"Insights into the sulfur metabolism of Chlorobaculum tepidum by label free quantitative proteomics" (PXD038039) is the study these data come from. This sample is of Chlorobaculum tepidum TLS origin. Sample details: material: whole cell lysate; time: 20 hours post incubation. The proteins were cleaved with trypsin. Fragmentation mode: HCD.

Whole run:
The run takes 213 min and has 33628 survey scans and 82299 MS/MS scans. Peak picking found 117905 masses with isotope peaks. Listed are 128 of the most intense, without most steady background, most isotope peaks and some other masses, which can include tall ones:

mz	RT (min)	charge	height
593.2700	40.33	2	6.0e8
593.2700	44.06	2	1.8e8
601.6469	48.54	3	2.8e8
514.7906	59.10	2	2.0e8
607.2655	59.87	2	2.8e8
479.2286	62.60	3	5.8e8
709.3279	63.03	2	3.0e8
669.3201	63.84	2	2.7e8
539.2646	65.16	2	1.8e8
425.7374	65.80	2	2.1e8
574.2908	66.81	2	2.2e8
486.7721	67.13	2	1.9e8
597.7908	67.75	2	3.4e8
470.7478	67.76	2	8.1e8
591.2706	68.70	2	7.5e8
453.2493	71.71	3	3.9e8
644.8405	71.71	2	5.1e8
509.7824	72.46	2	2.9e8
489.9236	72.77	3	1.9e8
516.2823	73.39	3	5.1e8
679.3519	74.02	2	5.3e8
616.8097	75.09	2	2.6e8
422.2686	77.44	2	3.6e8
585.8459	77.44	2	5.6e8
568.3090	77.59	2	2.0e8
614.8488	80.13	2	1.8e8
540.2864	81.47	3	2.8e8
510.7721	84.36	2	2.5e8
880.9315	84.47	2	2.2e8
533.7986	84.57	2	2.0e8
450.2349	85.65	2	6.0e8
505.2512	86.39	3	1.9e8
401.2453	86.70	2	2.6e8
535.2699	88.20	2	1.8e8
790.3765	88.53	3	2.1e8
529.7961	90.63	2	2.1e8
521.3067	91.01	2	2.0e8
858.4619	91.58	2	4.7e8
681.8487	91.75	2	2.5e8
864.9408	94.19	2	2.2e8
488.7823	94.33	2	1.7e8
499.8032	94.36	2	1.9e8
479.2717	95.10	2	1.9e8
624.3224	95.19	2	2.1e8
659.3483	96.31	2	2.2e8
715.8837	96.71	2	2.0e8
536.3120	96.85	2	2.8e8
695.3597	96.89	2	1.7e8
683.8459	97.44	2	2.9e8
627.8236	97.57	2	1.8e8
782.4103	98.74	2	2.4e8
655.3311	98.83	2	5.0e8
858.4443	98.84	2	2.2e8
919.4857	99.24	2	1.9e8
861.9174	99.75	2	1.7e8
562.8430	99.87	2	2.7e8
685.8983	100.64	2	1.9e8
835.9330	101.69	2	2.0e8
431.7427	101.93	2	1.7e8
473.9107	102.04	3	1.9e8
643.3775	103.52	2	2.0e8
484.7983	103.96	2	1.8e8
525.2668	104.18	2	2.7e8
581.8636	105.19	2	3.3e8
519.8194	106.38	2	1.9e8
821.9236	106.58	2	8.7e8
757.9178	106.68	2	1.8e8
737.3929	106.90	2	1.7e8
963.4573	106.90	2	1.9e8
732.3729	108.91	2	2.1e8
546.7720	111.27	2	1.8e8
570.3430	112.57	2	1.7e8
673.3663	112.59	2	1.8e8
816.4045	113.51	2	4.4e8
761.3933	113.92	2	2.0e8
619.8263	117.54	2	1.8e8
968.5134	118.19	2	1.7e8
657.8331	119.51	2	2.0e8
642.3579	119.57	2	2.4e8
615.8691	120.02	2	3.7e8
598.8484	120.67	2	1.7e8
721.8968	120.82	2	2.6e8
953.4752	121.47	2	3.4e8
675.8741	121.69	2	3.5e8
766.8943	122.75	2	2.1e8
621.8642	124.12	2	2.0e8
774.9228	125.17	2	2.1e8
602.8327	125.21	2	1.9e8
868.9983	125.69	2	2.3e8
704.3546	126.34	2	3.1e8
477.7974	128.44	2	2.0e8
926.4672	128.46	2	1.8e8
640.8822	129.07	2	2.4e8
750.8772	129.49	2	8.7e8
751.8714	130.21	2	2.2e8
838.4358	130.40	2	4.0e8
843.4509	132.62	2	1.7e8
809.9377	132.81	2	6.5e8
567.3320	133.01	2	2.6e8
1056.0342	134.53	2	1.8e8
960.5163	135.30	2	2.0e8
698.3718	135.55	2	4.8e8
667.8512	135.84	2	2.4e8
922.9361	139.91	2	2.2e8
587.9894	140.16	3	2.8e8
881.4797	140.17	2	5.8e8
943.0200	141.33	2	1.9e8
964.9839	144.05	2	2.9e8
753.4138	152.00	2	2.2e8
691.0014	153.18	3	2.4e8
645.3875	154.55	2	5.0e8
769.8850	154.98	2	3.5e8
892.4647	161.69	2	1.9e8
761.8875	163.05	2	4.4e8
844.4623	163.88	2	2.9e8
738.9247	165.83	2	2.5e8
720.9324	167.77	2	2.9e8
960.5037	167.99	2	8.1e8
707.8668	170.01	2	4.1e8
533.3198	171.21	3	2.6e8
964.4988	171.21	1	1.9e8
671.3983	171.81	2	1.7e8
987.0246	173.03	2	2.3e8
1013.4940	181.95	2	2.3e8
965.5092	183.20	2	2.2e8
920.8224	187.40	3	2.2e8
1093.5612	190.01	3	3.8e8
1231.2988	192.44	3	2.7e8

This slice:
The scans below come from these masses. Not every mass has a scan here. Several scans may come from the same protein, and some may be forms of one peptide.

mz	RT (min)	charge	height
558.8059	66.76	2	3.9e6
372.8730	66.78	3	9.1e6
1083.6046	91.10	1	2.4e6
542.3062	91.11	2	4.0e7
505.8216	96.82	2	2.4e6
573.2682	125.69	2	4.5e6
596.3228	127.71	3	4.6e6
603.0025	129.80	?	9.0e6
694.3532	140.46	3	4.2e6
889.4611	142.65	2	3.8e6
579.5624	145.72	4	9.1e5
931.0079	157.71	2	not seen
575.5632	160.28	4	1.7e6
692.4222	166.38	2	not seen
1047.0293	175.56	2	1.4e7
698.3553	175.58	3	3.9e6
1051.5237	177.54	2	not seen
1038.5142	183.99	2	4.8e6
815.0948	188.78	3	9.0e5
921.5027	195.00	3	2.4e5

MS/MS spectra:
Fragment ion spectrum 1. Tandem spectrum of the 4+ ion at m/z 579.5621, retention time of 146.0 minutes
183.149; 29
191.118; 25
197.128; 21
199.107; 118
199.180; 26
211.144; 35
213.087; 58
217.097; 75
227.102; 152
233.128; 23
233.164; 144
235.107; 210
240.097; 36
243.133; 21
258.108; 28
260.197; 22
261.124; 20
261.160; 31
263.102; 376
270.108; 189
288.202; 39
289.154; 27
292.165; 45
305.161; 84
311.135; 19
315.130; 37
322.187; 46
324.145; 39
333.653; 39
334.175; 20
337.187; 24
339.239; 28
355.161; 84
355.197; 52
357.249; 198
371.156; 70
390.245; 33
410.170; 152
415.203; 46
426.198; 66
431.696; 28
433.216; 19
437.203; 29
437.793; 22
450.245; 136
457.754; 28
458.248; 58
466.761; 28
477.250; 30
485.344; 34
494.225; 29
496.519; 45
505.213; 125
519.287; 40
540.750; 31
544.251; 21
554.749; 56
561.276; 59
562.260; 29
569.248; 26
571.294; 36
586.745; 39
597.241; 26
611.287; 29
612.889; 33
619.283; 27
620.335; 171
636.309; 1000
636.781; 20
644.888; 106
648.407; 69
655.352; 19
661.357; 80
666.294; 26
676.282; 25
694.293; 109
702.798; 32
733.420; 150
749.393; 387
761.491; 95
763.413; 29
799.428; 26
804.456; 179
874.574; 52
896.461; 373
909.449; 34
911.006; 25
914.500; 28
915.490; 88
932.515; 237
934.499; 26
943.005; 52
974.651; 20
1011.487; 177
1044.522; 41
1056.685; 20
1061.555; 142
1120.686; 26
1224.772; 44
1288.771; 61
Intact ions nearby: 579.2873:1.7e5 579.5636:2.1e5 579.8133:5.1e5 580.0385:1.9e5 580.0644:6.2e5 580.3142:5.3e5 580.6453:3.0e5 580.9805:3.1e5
Sequences that fit:
#1 AVYPGTDWHPAM(ox)VLIYKPLK [90%]
Protein: Uncharacterized protein (CT0347, Q8KFH9)
Ions assigned: y2 = 260.197; y3 = 357.249; y4 = 485.344; y5 = 648.407; y6 = 761.491; y7 = 874.574; y7^2+ = 437.793; y9 = 1120.686; y11 = 1288.771; y11^2+ = 644.888; y15^2+ = 914.500; y16^2+ = 943.005; y17^3+ = 661.357; b3 = 334.175; y3-18 = 339.239; y9-64 = 1056.685; y11-64 = 1224.772; y11-64^2+ = 612.889; y16-64^2+ = 911.006; y16-17^2+ = 934.499

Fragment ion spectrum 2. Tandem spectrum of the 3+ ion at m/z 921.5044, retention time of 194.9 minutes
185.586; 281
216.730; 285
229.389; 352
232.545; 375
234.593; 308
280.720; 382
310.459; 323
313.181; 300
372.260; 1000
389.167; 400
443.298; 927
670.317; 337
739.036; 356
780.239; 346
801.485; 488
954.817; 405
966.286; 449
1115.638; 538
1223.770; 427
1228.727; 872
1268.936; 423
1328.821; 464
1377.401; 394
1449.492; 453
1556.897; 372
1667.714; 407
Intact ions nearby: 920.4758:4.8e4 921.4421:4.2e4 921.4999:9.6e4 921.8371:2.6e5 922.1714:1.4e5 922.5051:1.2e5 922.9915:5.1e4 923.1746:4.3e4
Sequences that fit:
#1 TATDLIGSFTGAATQVLQSVSSAIAPKK [90%]
Protein: Chlorosome envelope protein B (csmB, Q46383)
Ions assigned: y3 = 372.260; y4 = 443.298; y8 = 801.485; y11 = 1115.638; y12 = 1228.727; y15 = 1556.897; b4 = 389.167

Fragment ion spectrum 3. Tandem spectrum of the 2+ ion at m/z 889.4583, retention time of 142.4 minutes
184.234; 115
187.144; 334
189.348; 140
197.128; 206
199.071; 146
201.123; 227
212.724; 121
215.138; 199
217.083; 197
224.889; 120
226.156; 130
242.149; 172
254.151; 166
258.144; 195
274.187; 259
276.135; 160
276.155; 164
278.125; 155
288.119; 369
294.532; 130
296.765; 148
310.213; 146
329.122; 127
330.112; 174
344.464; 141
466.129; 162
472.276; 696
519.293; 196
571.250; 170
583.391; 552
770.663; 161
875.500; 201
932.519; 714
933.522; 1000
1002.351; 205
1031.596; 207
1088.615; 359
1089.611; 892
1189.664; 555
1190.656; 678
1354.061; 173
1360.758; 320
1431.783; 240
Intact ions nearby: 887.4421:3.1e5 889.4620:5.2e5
Sequences that fit:
#1 DTMAGLTGVGYEPLVVR [99%]
Protein: Uncharacterized protein (CT0347, Q8KFH9)
Ions assigned: y2 = 274.187; y5 = 583.391; y7 = 875.500; y8 = 932.519; y9 = 1031.596; y10 = 1088.615; y11 = 1189.664; b2 = 217.083; b2-18 = 199.071; b3-18 = 330.112; b6-18 = 571.250; internal AGL = 242.149; internal TGV = 258.144; internal PLV = 310.213

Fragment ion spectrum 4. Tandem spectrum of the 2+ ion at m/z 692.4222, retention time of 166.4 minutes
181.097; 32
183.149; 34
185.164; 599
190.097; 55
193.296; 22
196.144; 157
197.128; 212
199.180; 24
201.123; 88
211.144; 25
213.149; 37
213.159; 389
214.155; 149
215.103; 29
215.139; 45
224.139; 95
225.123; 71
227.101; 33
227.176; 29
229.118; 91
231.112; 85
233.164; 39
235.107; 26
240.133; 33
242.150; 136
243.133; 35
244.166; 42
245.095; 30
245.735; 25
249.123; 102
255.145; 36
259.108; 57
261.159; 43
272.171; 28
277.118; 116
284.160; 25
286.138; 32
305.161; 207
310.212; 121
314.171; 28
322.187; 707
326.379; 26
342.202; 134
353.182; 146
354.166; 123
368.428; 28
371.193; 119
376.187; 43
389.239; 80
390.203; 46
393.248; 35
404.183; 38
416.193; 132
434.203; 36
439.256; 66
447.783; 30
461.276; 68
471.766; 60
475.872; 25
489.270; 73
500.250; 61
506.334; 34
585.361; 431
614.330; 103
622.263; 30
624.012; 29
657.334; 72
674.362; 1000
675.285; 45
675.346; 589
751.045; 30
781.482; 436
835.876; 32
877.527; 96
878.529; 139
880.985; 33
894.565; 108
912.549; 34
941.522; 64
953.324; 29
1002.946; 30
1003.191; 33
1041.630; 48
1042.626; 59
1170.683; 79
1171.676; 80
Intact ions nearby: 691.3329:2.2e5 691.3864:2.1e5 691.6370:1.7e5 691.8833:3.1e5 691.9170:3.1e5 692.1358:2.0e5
Sequences that fit: no confident match
A peptide near this m/z would explain some peaks: LVEFLPVPVIEK (2+, m/z 691.92): b2 = 213.159; b3 = 342.202; y3 = 389.239; b4 = 489.270; y5 = 585.361; y7 = 781.482; y8 = 894.565; y9 = 1041.630; y10 = 1170.683

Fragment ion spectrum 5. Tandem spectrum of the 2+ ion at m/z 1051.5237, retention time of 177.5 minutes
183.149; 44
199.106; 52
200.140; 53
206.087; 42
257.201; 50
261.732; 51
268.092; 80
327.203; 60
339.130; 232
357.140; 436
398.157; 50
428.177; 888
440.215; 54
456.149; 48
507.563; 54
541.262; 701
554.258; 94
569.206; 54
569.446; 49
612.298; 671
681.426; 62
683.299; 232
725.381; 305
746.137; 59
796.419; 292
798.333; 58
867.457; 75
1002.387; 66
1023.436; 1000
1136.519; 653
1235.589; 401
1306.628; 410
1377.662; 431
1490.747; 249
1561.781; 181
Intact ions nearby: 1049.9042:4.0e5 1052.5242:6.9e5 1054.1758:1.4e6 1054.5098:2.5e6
Sequences that fit:
#1 NPSEIAALGVSM(ox)IPEDRHK plus a sodium ion in place of a proton (+21.982 Da), site not determined [35%]
Protein: ABC transporter, ATP-binding protein (CT1197.1, Q4W545), if the peptide is right
Ions assigned: y11 = 1306.628; y13 = 1490.747; y14 = 1561.781; b4 = 428.177; b5 = 541.262; b6 = 612.298; b8 = 796.419

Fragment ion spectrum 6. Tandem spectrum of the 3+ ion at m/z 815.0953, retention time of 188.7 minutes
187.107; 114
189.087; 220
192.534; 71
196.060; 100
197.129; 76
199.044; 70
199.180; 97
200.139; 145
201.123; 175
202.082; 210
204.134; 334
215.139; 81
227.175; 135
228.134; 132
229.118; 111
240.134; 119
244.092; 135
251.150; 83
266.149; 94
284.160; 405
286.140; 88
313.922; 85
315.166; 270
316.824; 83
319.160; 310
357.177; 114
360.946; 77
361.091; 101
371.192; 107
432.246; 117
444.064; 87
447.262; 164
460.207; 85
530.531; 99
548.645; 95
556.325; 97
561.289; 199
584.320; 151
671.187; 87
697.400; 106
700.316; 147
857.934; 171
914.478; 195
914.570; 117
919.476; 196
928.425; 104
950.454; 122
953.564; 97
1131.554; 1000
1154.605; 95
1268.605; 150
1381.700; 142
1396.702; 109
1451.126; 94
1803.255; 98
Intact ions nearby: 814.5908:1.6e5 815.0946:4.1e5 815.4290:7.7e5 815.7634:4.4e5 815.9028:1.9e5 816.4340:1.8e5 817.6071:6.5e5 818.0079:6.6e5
Sequences that fit:
#1 STLSNIIYGLLHPDSGTIEIDGK [99%]
Protein: ABC transporter, ATP-binding protein (CT1197.1, Q4W545)
Ions assigned: y2 = 204.134; y3 = 319.160; y4 = 432.246; y5 = 561.289; y9 = 919.476; y11 = 1131.554; y12 = 1268.605; y13 = 1381.700; y16^2+ = 857.934; y17^2+ = 914.478; b2 = 189.087; y2-17 = 187.107; b3-18 = 284.160; b4-18 = 371.192; internal TL-18 = 197.129; internal II-28 = 199.180; internal NI-28 = 200.139; internal LS = 201.123; internal SN = 202.082; internal TL = 215.139; internal II = 227.175; internal NI = 228.134; internal ID = 229.118; internal LH = 251.150; internal IDG = 286.140; internal LSN = 315.166; internal IIYG = 447.262

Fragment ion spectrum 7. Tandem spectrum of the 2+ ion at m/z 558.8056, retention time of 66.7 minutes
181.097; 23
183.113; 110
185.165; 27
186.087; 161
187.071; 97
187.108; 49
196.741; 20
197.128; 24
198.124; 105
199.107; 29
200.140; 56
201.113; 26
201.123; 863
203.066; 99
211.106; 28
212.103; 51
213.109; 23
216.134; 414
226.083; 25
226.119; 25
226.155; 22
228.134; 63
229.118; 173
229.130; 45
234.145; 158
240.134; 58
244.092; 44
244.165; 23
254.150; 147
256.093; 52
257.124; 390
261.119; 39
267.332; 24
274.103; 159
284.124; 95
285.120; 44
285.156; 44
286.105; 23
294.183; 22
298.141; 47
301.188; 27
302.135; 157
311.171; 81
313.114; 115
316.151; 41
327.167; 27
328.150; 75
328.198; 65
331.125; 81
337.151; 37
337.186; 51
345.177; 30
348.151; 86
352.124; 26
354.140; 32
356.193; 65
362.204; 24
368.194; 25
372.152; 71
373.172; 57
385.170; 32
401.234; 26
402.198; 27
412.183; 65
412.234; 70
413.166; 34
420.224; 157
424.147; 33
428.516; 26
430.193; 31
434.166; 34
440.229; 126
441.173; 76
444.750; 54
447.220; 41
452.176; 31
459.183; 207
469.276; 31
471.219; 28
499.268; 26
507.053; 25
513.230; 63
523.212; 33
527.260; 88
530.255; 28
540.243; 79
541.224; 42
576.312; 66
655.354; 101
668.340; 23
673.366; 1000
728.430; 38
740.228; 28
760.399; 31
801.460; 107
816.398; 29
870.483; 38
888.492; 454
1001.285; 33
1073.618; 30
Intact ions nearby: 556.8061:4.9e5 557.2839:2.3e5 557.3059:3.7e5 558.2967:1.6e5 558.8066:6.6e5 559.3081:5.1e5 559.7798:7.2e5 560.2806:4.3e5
Sequences that fit:
#1 DISKPGVWSK [99%]
Protein: Uncharacterized protein (CT0347, Q8KFH9)
Ions assigned: y2 = 234.145; y3 = 420.224; y5 = 576.312; y6 = 673.366; y6^2+ = 337.186; y7 = 801.460; y7^2+ = 401.234; y8 = 888.492; y8^2+ = 444.750; b2 = 229.118; b3 = 316.151; y2-18 = 216.134; y6-18 = 655.354; y8-18 = 870.483; b2-18 = 211.106; b3-18 = 298.141; a2 = 201.123; internal KP = 226.155; internal PGV = 254.150; internal PGVW = 440.229; internal PGVWS = 527.260

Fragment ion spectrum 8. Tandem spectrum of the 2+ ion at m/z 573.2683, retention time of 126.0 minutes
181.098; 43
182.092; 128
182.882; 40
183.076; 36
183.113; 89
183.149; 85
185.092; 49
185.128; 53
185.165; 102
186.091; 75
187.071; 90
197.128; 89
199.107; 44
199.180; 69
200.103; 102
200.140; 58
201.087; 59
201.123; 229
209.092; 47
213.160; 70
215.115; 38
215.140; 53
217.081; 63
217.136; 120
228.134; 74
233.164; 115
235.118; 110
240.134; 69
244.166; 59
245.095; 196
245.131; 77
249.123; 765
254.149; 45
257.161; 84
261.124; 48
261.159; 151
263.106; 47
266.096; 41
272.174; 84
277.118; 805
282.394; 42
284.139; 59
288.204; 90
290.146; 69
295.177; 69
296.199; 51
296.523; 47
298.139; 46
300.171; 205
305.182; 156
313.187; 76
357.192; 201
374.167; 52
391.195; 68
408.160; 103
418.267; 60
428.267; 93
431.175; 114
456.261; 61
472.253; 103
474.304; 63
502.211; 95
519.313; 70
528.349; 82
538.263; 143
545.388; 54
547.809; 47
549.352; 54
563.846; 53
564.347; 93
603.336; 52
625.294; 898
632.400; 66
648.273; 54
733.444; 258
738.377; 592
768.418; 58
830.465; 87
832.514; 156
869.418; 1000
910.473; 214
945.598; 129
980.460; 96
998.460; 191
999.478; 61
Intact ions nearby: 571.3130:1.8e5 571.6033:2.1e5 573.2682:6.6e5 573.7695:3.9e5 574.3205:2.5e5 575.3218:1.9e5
Sequences that fit:
#1 FEMLSFTDR [99%]
Protein: Uncharacterized protein (CT0347, Q8KFH9)
Ions assigned: y2 = 290.146; y3 = 391.195; y4 = 538.263; y5 = 625.294; y6 = 738.377; y7 = 869.418; y8 = 998.460; b2 = 277.118; b3 = 408.160; y3-17 = 374.167; y4-17^2+ = 261.124; a2 = 249.123; internal LS-18 = 183.113; internal LS = 201.123; internal TD = 217.081; internal ML-28 = 217.136; internal ML = 245.131

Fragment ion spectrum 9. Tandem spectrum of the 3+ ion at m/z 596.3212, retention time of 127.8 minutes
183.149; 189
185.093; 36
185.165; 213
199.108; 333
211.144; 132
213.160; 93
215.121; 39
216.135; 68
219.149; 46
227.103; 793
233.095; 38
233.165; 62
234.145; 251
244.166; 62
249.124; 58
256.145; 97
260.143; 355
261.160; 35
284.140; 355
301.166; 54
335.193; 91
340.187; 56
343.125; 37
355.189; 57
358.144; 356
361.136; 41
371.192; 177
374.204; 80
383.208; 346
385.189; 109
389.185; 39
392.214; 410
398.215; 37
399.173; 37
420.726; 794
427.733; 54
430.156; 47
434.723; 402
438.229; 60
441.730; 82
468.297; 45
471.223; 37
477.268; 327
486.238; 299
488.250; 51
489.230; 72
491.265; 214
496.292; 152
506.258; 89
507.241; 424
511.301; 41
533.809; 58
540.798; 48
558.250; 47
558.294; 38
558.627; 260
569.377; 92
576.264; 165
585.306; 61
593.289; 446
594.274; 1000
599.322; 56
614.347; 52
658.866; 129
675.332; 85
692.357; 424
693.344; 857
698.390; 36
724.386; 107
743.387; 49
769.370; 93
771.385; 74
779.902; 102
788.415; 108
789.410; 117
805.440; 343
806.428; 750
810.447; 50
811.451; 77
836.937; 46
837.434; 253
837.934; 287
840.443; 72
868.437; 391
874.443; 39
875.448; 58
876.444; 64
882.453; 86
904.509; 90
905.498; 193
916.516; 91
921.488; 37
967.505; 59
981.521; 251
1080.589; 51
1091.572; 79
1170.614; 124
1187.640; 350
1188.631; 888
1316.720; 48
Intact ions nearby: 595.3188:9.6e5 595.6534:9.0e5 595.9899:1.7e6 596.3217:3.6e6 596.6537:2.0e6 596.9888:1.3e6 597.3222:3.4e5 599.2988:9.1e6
Sequences that fit:
#1 IPEMKPWVIVSNGTSK picked at isotope +1 [90%]
Protein: Aspartate/prephenate aminotransferase (CT0966, Q8KDS8)
Ions assigned: y2 = 234.145; y3 = 335.193; y4 = 392.214; y5 = 506.258; y6 = 593.289; y7 = 692.357; y8 = 805.440; y9 = 904.509; y11 = 1187.640; y14^2+ = 788.415; y15^2+ = 836.937; y15^3+ = 558.294; b2 = 211.144; b3 = 340.187; b4 = 471.223; b5 = 599.322; b7 = 882.453; b7^2+ = 441.730; b8 = 981.521; b8^2+ = 491.265; y2-18 = 216.135; y4-18 = 374.204; y5-18 = 488.250; y5-17 = 489.230; y6-17 = 576.264; y7-17 = 675.332; y11-17 = 1170.614; y14-17^2+ = 779.902; a2 = 183.149; internal PEM = 358.144; internal PWV = 383.208; internal EMK = 389.185; internal PEMK = 486.238; internal PWVI = 496.292; internal KPWV = 511.301; internal PEMKPW = 769.370; y15^3+ isotope = 558.627; y15^2+ isotope = 837.434; y15^2+ 2nd isotope = 837.934

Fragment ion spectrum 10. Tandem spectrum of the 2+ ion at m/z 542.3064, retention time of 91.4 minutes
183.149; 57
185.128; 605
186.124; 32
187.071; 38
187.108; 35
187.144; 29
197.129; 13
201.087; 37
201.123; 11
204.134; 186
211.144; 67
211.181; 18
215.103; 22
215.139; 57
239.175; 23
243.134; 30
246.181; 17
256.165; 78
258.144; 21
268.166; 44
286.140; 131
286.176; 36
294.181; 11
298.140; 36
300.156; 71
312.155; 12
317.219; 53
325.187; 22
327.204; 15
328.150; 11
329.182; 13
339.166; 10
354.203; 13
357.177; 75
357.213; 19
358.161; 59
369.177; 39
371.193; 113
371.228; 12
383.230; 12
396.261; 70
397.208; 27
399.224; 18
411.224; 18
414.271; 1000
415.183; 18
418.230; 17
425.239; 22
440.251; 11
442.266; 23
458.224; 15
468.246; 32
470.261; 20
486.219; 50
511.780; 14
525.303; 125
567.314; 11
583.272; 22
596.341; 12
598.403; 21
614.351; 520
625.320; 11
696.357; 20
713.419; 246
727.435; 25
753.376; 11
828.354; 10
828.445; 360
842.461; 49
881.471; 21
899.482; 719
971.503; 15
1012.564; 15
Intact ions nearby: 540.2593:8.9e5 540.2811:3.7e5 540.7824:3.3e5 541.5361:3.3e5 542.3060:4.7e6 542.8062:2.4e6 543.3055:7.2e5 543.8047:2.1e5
Sequences that fit:
#1 ALADVAEPLGK [99%]
Protein: Chlorosome envelope protein B (csmB, Q46383)
Ions assigned: y2 = 204.134; y3 = 317.219; y4 = 414.271; y6 = 614.351; y7 = 713.419; y7^2+ = 357.213; y8 = 828.445; y9 = 899.482; y10 = 1012.564; b2 = 185.128; b3 = 256.165; b4 = 371.193; b5 = 470.261; y2-18 = 186.124; y2-17 = 187.108; y4-18 = 396.261; y5-18 = 525.303; y6-18 = 596.341; y9-18 = 881.471; a5 = 442.266; internal PL-28 = 183.149; internal AD = 187.071; internal AE = 201.087; internal PL = 211.144; internal DV = 215.103; internal PLG = 268.166; internal ADV = 286.140; internal AEP = 298.140; internal LAD = 300.156; internal ADVA = 357.177; internal VAEP = 397.208; internal LADV = 399.224; internal AEPL = 411.224; internal DVAE = 415.183
Likely also present: LEDLPVGDVK (2+, m/z 542.80): b2 = 243.134; y2 = 246.181; b3 = 358.161; y4 = 418.230; y7 = 727.435; y8 = 842.461; y9 = 971.503

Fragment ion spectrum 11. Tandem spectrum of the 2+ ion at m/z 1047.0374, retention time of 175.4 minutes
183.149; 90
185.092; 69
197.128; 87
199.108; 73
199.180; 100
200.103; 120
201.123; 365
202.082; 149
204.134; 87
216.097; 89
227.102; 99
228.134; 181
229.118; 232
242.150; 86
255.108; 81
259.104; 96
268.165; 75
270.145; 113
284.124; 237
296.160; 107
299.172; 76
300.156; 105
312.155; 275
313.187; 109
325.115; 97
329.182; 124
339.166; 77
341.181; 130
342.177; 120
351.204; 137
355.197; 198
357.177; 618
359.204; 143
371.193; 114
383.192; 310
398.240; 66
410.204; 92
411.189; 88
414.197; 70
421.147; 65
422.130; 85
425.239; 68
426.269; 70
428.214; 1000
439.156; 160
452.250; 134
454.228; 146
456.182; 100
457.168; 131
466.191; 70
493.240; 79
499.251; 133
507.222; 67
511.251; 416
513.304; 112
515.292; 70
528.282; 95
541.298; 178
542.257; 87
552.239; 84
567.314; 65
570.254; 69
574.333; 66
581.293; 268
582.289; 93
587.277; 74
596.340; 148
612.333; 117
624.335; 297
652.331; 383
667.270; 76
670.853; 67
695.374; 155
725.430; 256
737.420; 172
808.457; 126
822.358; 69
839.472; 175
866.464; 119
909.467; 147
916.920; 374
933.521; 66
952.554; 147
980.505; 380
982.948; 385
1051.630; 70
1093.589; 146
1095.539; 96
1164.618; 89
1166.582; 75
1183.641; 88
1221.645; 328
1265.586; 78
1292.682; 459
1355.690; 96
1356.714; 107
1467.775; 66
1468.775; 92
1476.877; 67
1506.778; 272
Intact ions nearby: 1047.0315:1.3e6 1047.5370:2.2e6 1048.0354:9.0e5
Sequences that fit:
#1 SNGTNIDVAGAINTLAETFGK [90%]
Protein: Chlorosome envelope protein B (csmB, Q46383)
Ions assigned: y2 = 204.134; y3 = 351.204; y4 = 452.250; y5 = 581.293; y6 = 652.331; y8 = 866.464; y9 = 980.505; y10 = 1093.589; y11 = 1164.618; y12 = 1221.645; y13 = 1292.682; y15 = 1506.778; b2 = 202.082; b3 = 259.104; b6 = 587.277; y18-17^2+ = 909.467; b5-18 = 456.182; b5-17 = 457.168; b6-17 = 570.254; b12-18 = 1095.539; internal AGA = 200.103; internal VAG = 228.134; internal GAI = 242.150; internal AIN = 299.172; internal AGAI = 313.187; internal TNI = 329.182

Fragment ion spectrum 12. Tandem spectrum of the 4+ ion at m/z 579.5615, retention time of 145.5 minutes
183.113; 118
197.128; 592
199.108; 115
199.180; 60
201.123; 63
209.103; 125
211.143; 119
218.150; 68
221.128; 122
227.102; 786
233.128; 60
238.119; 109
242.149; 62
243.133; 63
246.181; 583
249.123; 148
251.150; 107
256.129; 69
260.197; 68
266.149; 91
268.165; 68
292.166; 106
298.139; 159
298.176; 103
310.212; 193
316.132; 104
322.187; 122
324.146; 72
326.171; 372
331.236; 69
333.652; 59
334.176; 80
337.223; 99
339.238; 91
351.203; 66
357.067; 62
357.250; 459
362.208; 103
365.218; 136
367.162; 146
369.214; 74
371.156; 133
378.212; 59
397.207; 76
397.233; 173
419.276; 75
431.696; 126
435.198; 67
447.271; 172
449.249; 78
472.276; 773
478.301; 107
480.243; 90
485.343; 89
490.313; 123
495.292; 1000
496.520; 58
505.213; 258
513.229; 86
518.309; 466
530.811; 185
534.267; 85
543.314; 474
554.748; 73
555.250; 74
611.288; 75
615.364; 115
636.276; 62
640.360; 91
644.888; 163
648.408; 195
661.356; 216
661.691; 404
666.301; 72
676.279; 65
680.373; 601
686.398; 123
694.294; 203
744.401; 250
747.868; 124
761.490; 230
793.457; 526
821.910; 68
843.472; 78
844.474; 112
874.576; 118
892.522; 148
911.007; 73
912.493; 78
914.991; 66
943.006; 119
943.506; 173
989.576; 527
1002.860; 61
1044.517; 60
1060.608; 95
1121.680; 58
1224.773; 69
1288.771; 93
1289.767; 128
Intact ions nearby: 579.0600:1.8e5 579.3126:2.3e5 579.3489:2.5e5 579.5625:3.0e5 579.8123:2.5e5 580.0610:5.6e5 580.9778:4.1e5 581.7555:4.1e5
Same precursor as scan 1. Recurring here: scan 1's y4, y5, y6, y7, y11, y11^2+, y16^2+ and y17^3+.
Sequences that fit:
#1 AVYPGTDWHPAM(ox)VLIYKPLK [90%]
Protein: Uncharacterized protein (CT0347, Q8KFH9)
Ions assigned: y2 = 260.197; y3 = 357.250; y4 = 485.343; y5 = 648.408; y6 = 761.490; y7 = 874.576; y11 = 1288.771; y11^2+ = 644.888; y16^2+ = 943.006; y17^3+ = 661.356; b3 = 334.176; y3-18 = 339.238; y11-64 = 1224.773; y16-64^2+ = 911.007; y17^3+ isotope = 661.691; y16^2+ isotope = 943.506; y11 isotope = 1289.767

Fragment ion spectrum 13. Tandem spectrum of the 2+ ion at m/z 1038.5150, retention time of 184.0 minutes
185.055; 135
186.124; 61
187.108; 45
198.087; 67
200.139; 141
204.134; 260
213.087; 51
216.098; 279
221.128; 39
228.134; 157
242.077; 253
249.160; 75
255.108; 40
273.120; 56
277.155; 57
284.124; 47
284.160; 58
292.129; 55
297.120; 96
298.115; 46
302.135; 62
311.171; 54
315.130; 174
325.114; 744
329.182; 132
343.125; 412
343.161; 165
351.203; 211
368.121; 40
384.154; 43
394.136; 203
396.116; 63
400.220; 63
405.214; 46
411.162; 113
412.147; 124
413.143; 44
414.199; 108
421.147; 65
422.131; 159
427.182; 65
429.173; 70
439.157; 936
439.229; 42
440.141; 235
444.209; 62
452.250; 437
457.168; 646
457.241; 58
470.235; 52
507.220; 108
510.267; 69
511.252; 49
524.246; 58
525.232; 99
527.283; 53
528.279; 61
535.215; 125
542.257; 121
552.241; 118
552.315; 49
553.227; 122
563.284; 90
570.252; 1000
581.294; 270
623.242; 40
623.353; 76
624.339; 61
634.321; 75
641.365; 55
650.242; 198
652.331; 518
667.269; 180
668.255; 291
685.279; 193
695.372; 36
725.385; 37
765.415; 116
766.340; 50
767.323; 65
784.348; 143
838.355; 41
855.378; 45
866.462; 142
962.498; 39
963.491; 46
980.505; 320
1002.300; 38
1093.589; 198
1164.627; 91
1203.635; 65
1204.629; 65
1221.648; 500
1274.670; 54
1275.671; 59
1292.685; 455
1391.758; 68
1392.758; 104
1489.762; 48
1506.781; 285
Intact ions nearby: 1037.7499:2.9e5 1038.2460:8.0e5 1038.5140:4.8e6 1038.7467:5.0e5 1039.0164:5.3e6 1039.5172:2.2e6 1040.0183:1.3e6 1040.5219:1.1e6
Relative to scan 11, this peptide measures about 17.04 Da lighter. Recurring here: scan 11's y6, y8, y9, y10, y11, y12, y13 and y15.
Sequences that fit:
#1 SN(-nh3)GTNIDVAGAINTLAETFGK [75%]
Protein: Chlorosome envelope protein B (csmB, Q46383), if the peptide is right
Ions assigned: y2 = 204.134; y3 = 351.203; y4 = 452.250; y5 = 581.294; y6 = 652.331; y7 = 765.415; y8 = 866.462; y9 = 980.505; y10 = 1093.589; y11 = 1164.627; y12 = 1221.648; y13 = 1292.685; y14 = 1391.758; y15 = 1506.781; b2 = 185.055; b3 = 242.077; b4 = 343.125; b5 = 457.168; b6 = 570.252; b7 = 685.279; b8 = 784.348; b9 = 855.378; y2-18 = 186.124; y2-17 = 187.108; y5-18 = 563.284; y6-18 = 634.321; y9-18 = 962.498; y12-18 = 1203.635; y12-17 = 1204.629; y13-18 = 1274.670; y15-17 = 1489.762; b4-18 = 325.114; b5-18 = 439.157; b5-17 = 440.141; b6-18 = 552.241; b6-17 = 553.227; b7-18 = 667.269; b7-17 = 668.255; b8-18 = 766.340; b8-17 = 767.323; b9-17 = 838.355; a4 = 315.130; a5 = 429.173; a6 = 542.257; internal TN-18 = 198.087; internal NI-28 = 200.139; internal TN = 216.098; internal NI = 228.134; internal GTN-18 = 255.108; internal GTN = 273.120; internal AET-18 = 284.124; internal AET = 302.135; internal TNI-18 = 311.171; internal TNI = 329.182; internal NID = 343.161; internal AINT = 400.220; internal TNID = 444.209; y13-18 isotope = 1275.671; y14 isotope = 1392.758

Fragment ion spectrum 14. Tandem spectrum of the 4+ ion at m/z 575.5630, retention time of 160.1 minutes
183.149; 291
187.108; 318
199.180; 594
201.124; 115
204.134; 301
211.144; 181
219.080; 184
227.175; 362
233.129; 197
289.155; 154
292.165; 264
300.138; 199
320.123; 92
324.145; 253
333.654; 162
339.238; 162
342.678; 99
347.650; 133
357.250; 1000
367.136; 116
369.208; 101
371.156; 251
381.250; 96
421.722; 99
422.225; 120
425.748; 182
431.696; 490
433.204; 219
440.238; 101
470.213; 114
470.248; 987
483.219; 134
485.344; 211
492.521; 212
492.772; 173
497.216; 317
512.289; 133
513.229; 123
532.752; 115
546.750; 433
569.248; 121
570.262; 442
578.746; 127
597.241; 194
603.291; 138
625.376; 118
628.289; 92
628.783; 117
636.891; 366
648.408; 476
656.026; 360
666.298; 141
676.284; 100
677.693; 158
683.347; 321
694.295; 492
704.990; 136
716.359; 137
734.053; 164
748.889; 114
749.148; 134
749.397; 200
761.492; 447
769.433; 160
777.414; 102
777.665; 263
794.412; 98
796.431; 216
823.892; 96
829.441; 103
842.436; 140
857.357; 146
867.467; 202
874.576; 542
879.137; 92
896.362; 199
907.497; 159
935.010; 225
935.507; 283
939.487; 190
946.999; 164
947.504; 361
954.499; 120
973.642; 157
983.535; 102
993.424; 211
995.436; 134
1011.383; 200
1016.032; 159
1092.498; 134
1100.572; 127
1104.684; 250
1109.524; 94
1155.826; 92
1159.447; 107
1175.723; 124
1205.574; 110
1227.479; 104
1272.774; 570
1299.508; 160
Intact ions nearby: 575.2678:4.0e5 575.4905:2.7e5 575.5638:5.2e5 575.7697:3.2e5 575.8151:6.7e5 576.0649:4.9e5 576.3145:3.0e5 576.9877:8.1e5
Relative to scan 12, this peptide measures about 15.99 Da lighter. Recurring here: that scan's y3, y4, y5, y6 and y7. Shifted by that mass, divided by the ion's charge: that scan's y11 to 1272.774, y11^2+ to 636.891, y16^2+ to 935.010, y17^3+ to 656.026.
Sequences that fit:
#1 AVYPGTDWHPAMVLIYKPLK [99%]
Protein: Uncharacterized protein (CT0347, Q8KFH9)
Ions assigned: y3 = 357.250; y4 = 485.344; y5 = 648.408; y6 = 761.492; y6^2+ = 381.250; y7 = 874.576; y8 = 973.642; y9 = 1104.684; y10 = 1175.723; y11 = 1272.774; y11^2+ = 636.891; y16^2+ = 935.010; y17^2+ = 983.535; y17^3+ = 656.026; y3-18 = 339.238; internal PAM = 300.138; internal PGTD = 371.156; internal PAMVL = 512.289; internal PAMVLI = 625.376; internal PGTDWH = 694.295; y16^2+ isotope = 935.507
Likely also present: SVDGFFHYEDFSALLHNDGK (4+, m/z 575.27): b2 = 187.108; y2 = 204.134; y4 = 433.204; y5 = 570.262; y6 = 683.347; y7 = 796.431; y8 = 867.467; y9 = 954.499

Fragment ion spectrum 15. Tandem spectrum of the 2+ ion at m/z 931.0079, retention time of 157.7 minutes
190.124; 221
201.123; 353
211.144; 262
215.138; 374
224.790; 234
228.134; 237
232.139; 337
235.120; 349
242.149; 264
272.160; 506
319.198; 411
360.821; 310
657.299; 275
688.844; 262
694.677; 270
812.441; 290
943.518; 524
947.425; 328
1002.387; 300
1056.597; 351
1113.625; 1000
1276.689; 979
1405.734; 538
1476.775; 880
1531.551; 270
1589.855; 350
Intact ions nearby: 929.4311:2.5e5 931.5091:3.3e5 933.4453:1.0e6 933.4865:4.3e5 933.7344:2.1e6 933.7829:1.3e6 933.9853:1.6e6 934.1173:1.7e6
Sequences that fit:
#1 SAIIAEYGIEENLILGR [98%]
Protein: ABC transporter, ATP-binding protein (CT1197.1, Q4W545)
Ions assigned: y2 = 232.139; y8 = 943.518; y9 = 1056.597; y10 = 1113.625; y11 = 1276.689; y12 = 1405.734; y13 = 1476.775; y14 = 1589.855; b3 = 272.160; internal NL = 228.134

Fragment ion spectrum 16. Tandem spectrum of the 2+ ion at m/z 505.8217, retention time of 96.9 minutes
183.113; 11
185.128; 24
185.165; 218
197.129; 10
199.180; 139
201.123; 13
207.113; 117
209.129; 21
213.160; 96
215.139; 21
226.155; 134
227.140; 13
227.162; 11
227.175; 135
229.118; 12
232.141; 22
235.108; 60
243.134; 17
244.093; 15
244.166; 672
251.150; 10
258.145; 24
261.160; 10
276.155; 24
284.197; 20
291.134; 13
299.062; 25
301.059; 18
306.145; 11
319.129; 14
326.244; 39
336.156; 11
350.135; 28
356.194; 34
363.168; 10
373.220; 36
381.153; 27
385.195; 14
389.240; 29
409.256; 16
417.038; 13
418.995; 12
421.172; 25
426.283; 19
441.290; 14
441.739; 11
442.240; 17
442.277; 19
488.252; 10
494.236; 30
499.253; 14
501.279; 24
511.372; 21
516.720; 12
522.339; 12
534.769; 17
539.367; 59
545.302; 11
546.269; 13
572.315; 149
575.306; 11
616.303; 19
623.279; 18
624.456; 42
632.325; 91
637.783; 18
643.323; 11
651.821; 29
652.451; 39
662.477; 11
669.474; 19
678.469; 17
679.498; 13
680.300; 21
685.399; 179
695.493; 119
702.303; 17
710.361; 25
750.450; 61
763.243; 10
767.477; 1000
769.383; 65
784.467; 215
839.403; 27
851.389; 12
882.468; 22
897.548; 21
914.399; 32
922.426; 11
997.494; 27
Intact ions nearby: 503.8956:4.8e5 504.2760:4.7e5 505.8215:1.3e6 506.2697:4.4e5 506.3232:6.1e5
Sequences that fit:
#1 LLVLAQPTR [95%]
Protein: ABC transporter, ATP-binding protein (CT1197.1, Q4W545)
Ions assigned: y3 = 373.220; y4 = 501.279; y5 = 572.315; y6 = 685.399; y7 = 784.467; y8 = 897.548; b2 = 227.175; b3 = 326.244; y3-17 = 356.194; a2 = 199.180
Likely also present: VLAYADLHGADLEK (3+, m/z 505.60): b2 = 213.160; y2 = 276.155; b3 = 284.197; y3 = 389.240; y5 = 575.306; y6 = 632.325; y7 = 769.383; y8 = 882.468; y9 = 997.494

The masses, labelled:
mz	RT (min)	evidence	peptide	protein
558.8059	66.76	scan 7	DISKPGVWSK	Uncharacterized protein (Q8KFH9)
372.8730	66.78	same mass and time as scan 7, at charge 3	DISKPGVWSK	Uncharacterized protein (Q8KFH9)
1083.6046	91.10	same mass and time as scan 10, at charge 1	ALADVAEPLGK	csmB
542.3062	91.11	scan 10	ALADVAEPLGK	csmB
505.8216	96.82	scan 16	LLVLAQPTR	ABC transporter, ATP-binding protein (Q4W545)
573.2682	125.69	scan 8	FEMLSFTDR	Uncharacterized protein (Q8KFH9)
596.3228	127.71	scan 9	IPEMKPWVIVSNGTSK picked at isotope +1	CT0966
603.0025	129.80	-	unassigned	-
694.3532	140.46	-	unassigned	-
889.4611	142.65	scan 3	DTMAGLTGVGYEPLVVR	Uncharacterized protein (Q8KFH9)
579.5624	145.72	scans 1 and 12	AVYPGTDWHPAM(ox)VLIYKPLK	Uncharacterized protein (Q8KFH9)
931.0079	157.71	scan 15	SAIIAEYGIEENLILGR	ABC transporter, ATP-binding protein (Q4W545)
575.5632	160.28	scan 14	AVYPGTDWHPAMVLIYKPLK	Uncharacterized protein (Q8KFH9)
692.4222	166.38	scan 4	unassigned	-
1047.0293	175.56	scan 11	SNGTNIDVAGAINTLAETFGK	csmB
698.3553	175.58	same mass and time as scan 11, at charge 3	SNGTNIDVAGAINTLAETFGK	csmB
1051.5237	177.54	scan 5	NPSEIAALGVSM(ox)IPEDRHK with a sodium ion in place of a proton (+21.982 Da) (unlocalised) (only a guess)	ABC transporter, ATP-binding protein (Q4W545), if the peptide is right
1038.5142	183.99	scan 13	SN(-nh3)GTNIDVAGAINTLAETFGK (uncertain)	csmB, if the peptide is right
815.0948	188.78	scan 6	STLSNIIYGLLHPDSGTIEIDGK	ABC transporter, ATP-binding protein (Q4W545)
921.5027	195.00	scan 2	TATDLIGSFTGAATQVLQSVSSAIAPKK	csmB

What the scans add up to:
- Scans 1, 3, 7, 8, 12 and 14: 4 peptides of Uncharacterized protein (CT0347, Q8KFH9). These scans cover residues 92-110, 115-131 and 148-167 of its 181 residues.
- Scans 2, 10 and 11: 3 peptides of Chlorosome envelope protein B (csmB, Q46383). These scans cover residues 2-22 and 37-75 of its 75 residues. Scan 13 may belong here too.
- Scans 6, 15 and 16: 3 peptides of ABC transporter, ATP-binding protein (CT1197.1, Q4W545). These scans cover residues 44-66, 346-362 and 426-434 of its 511 residues. Scan 5 may belong here too.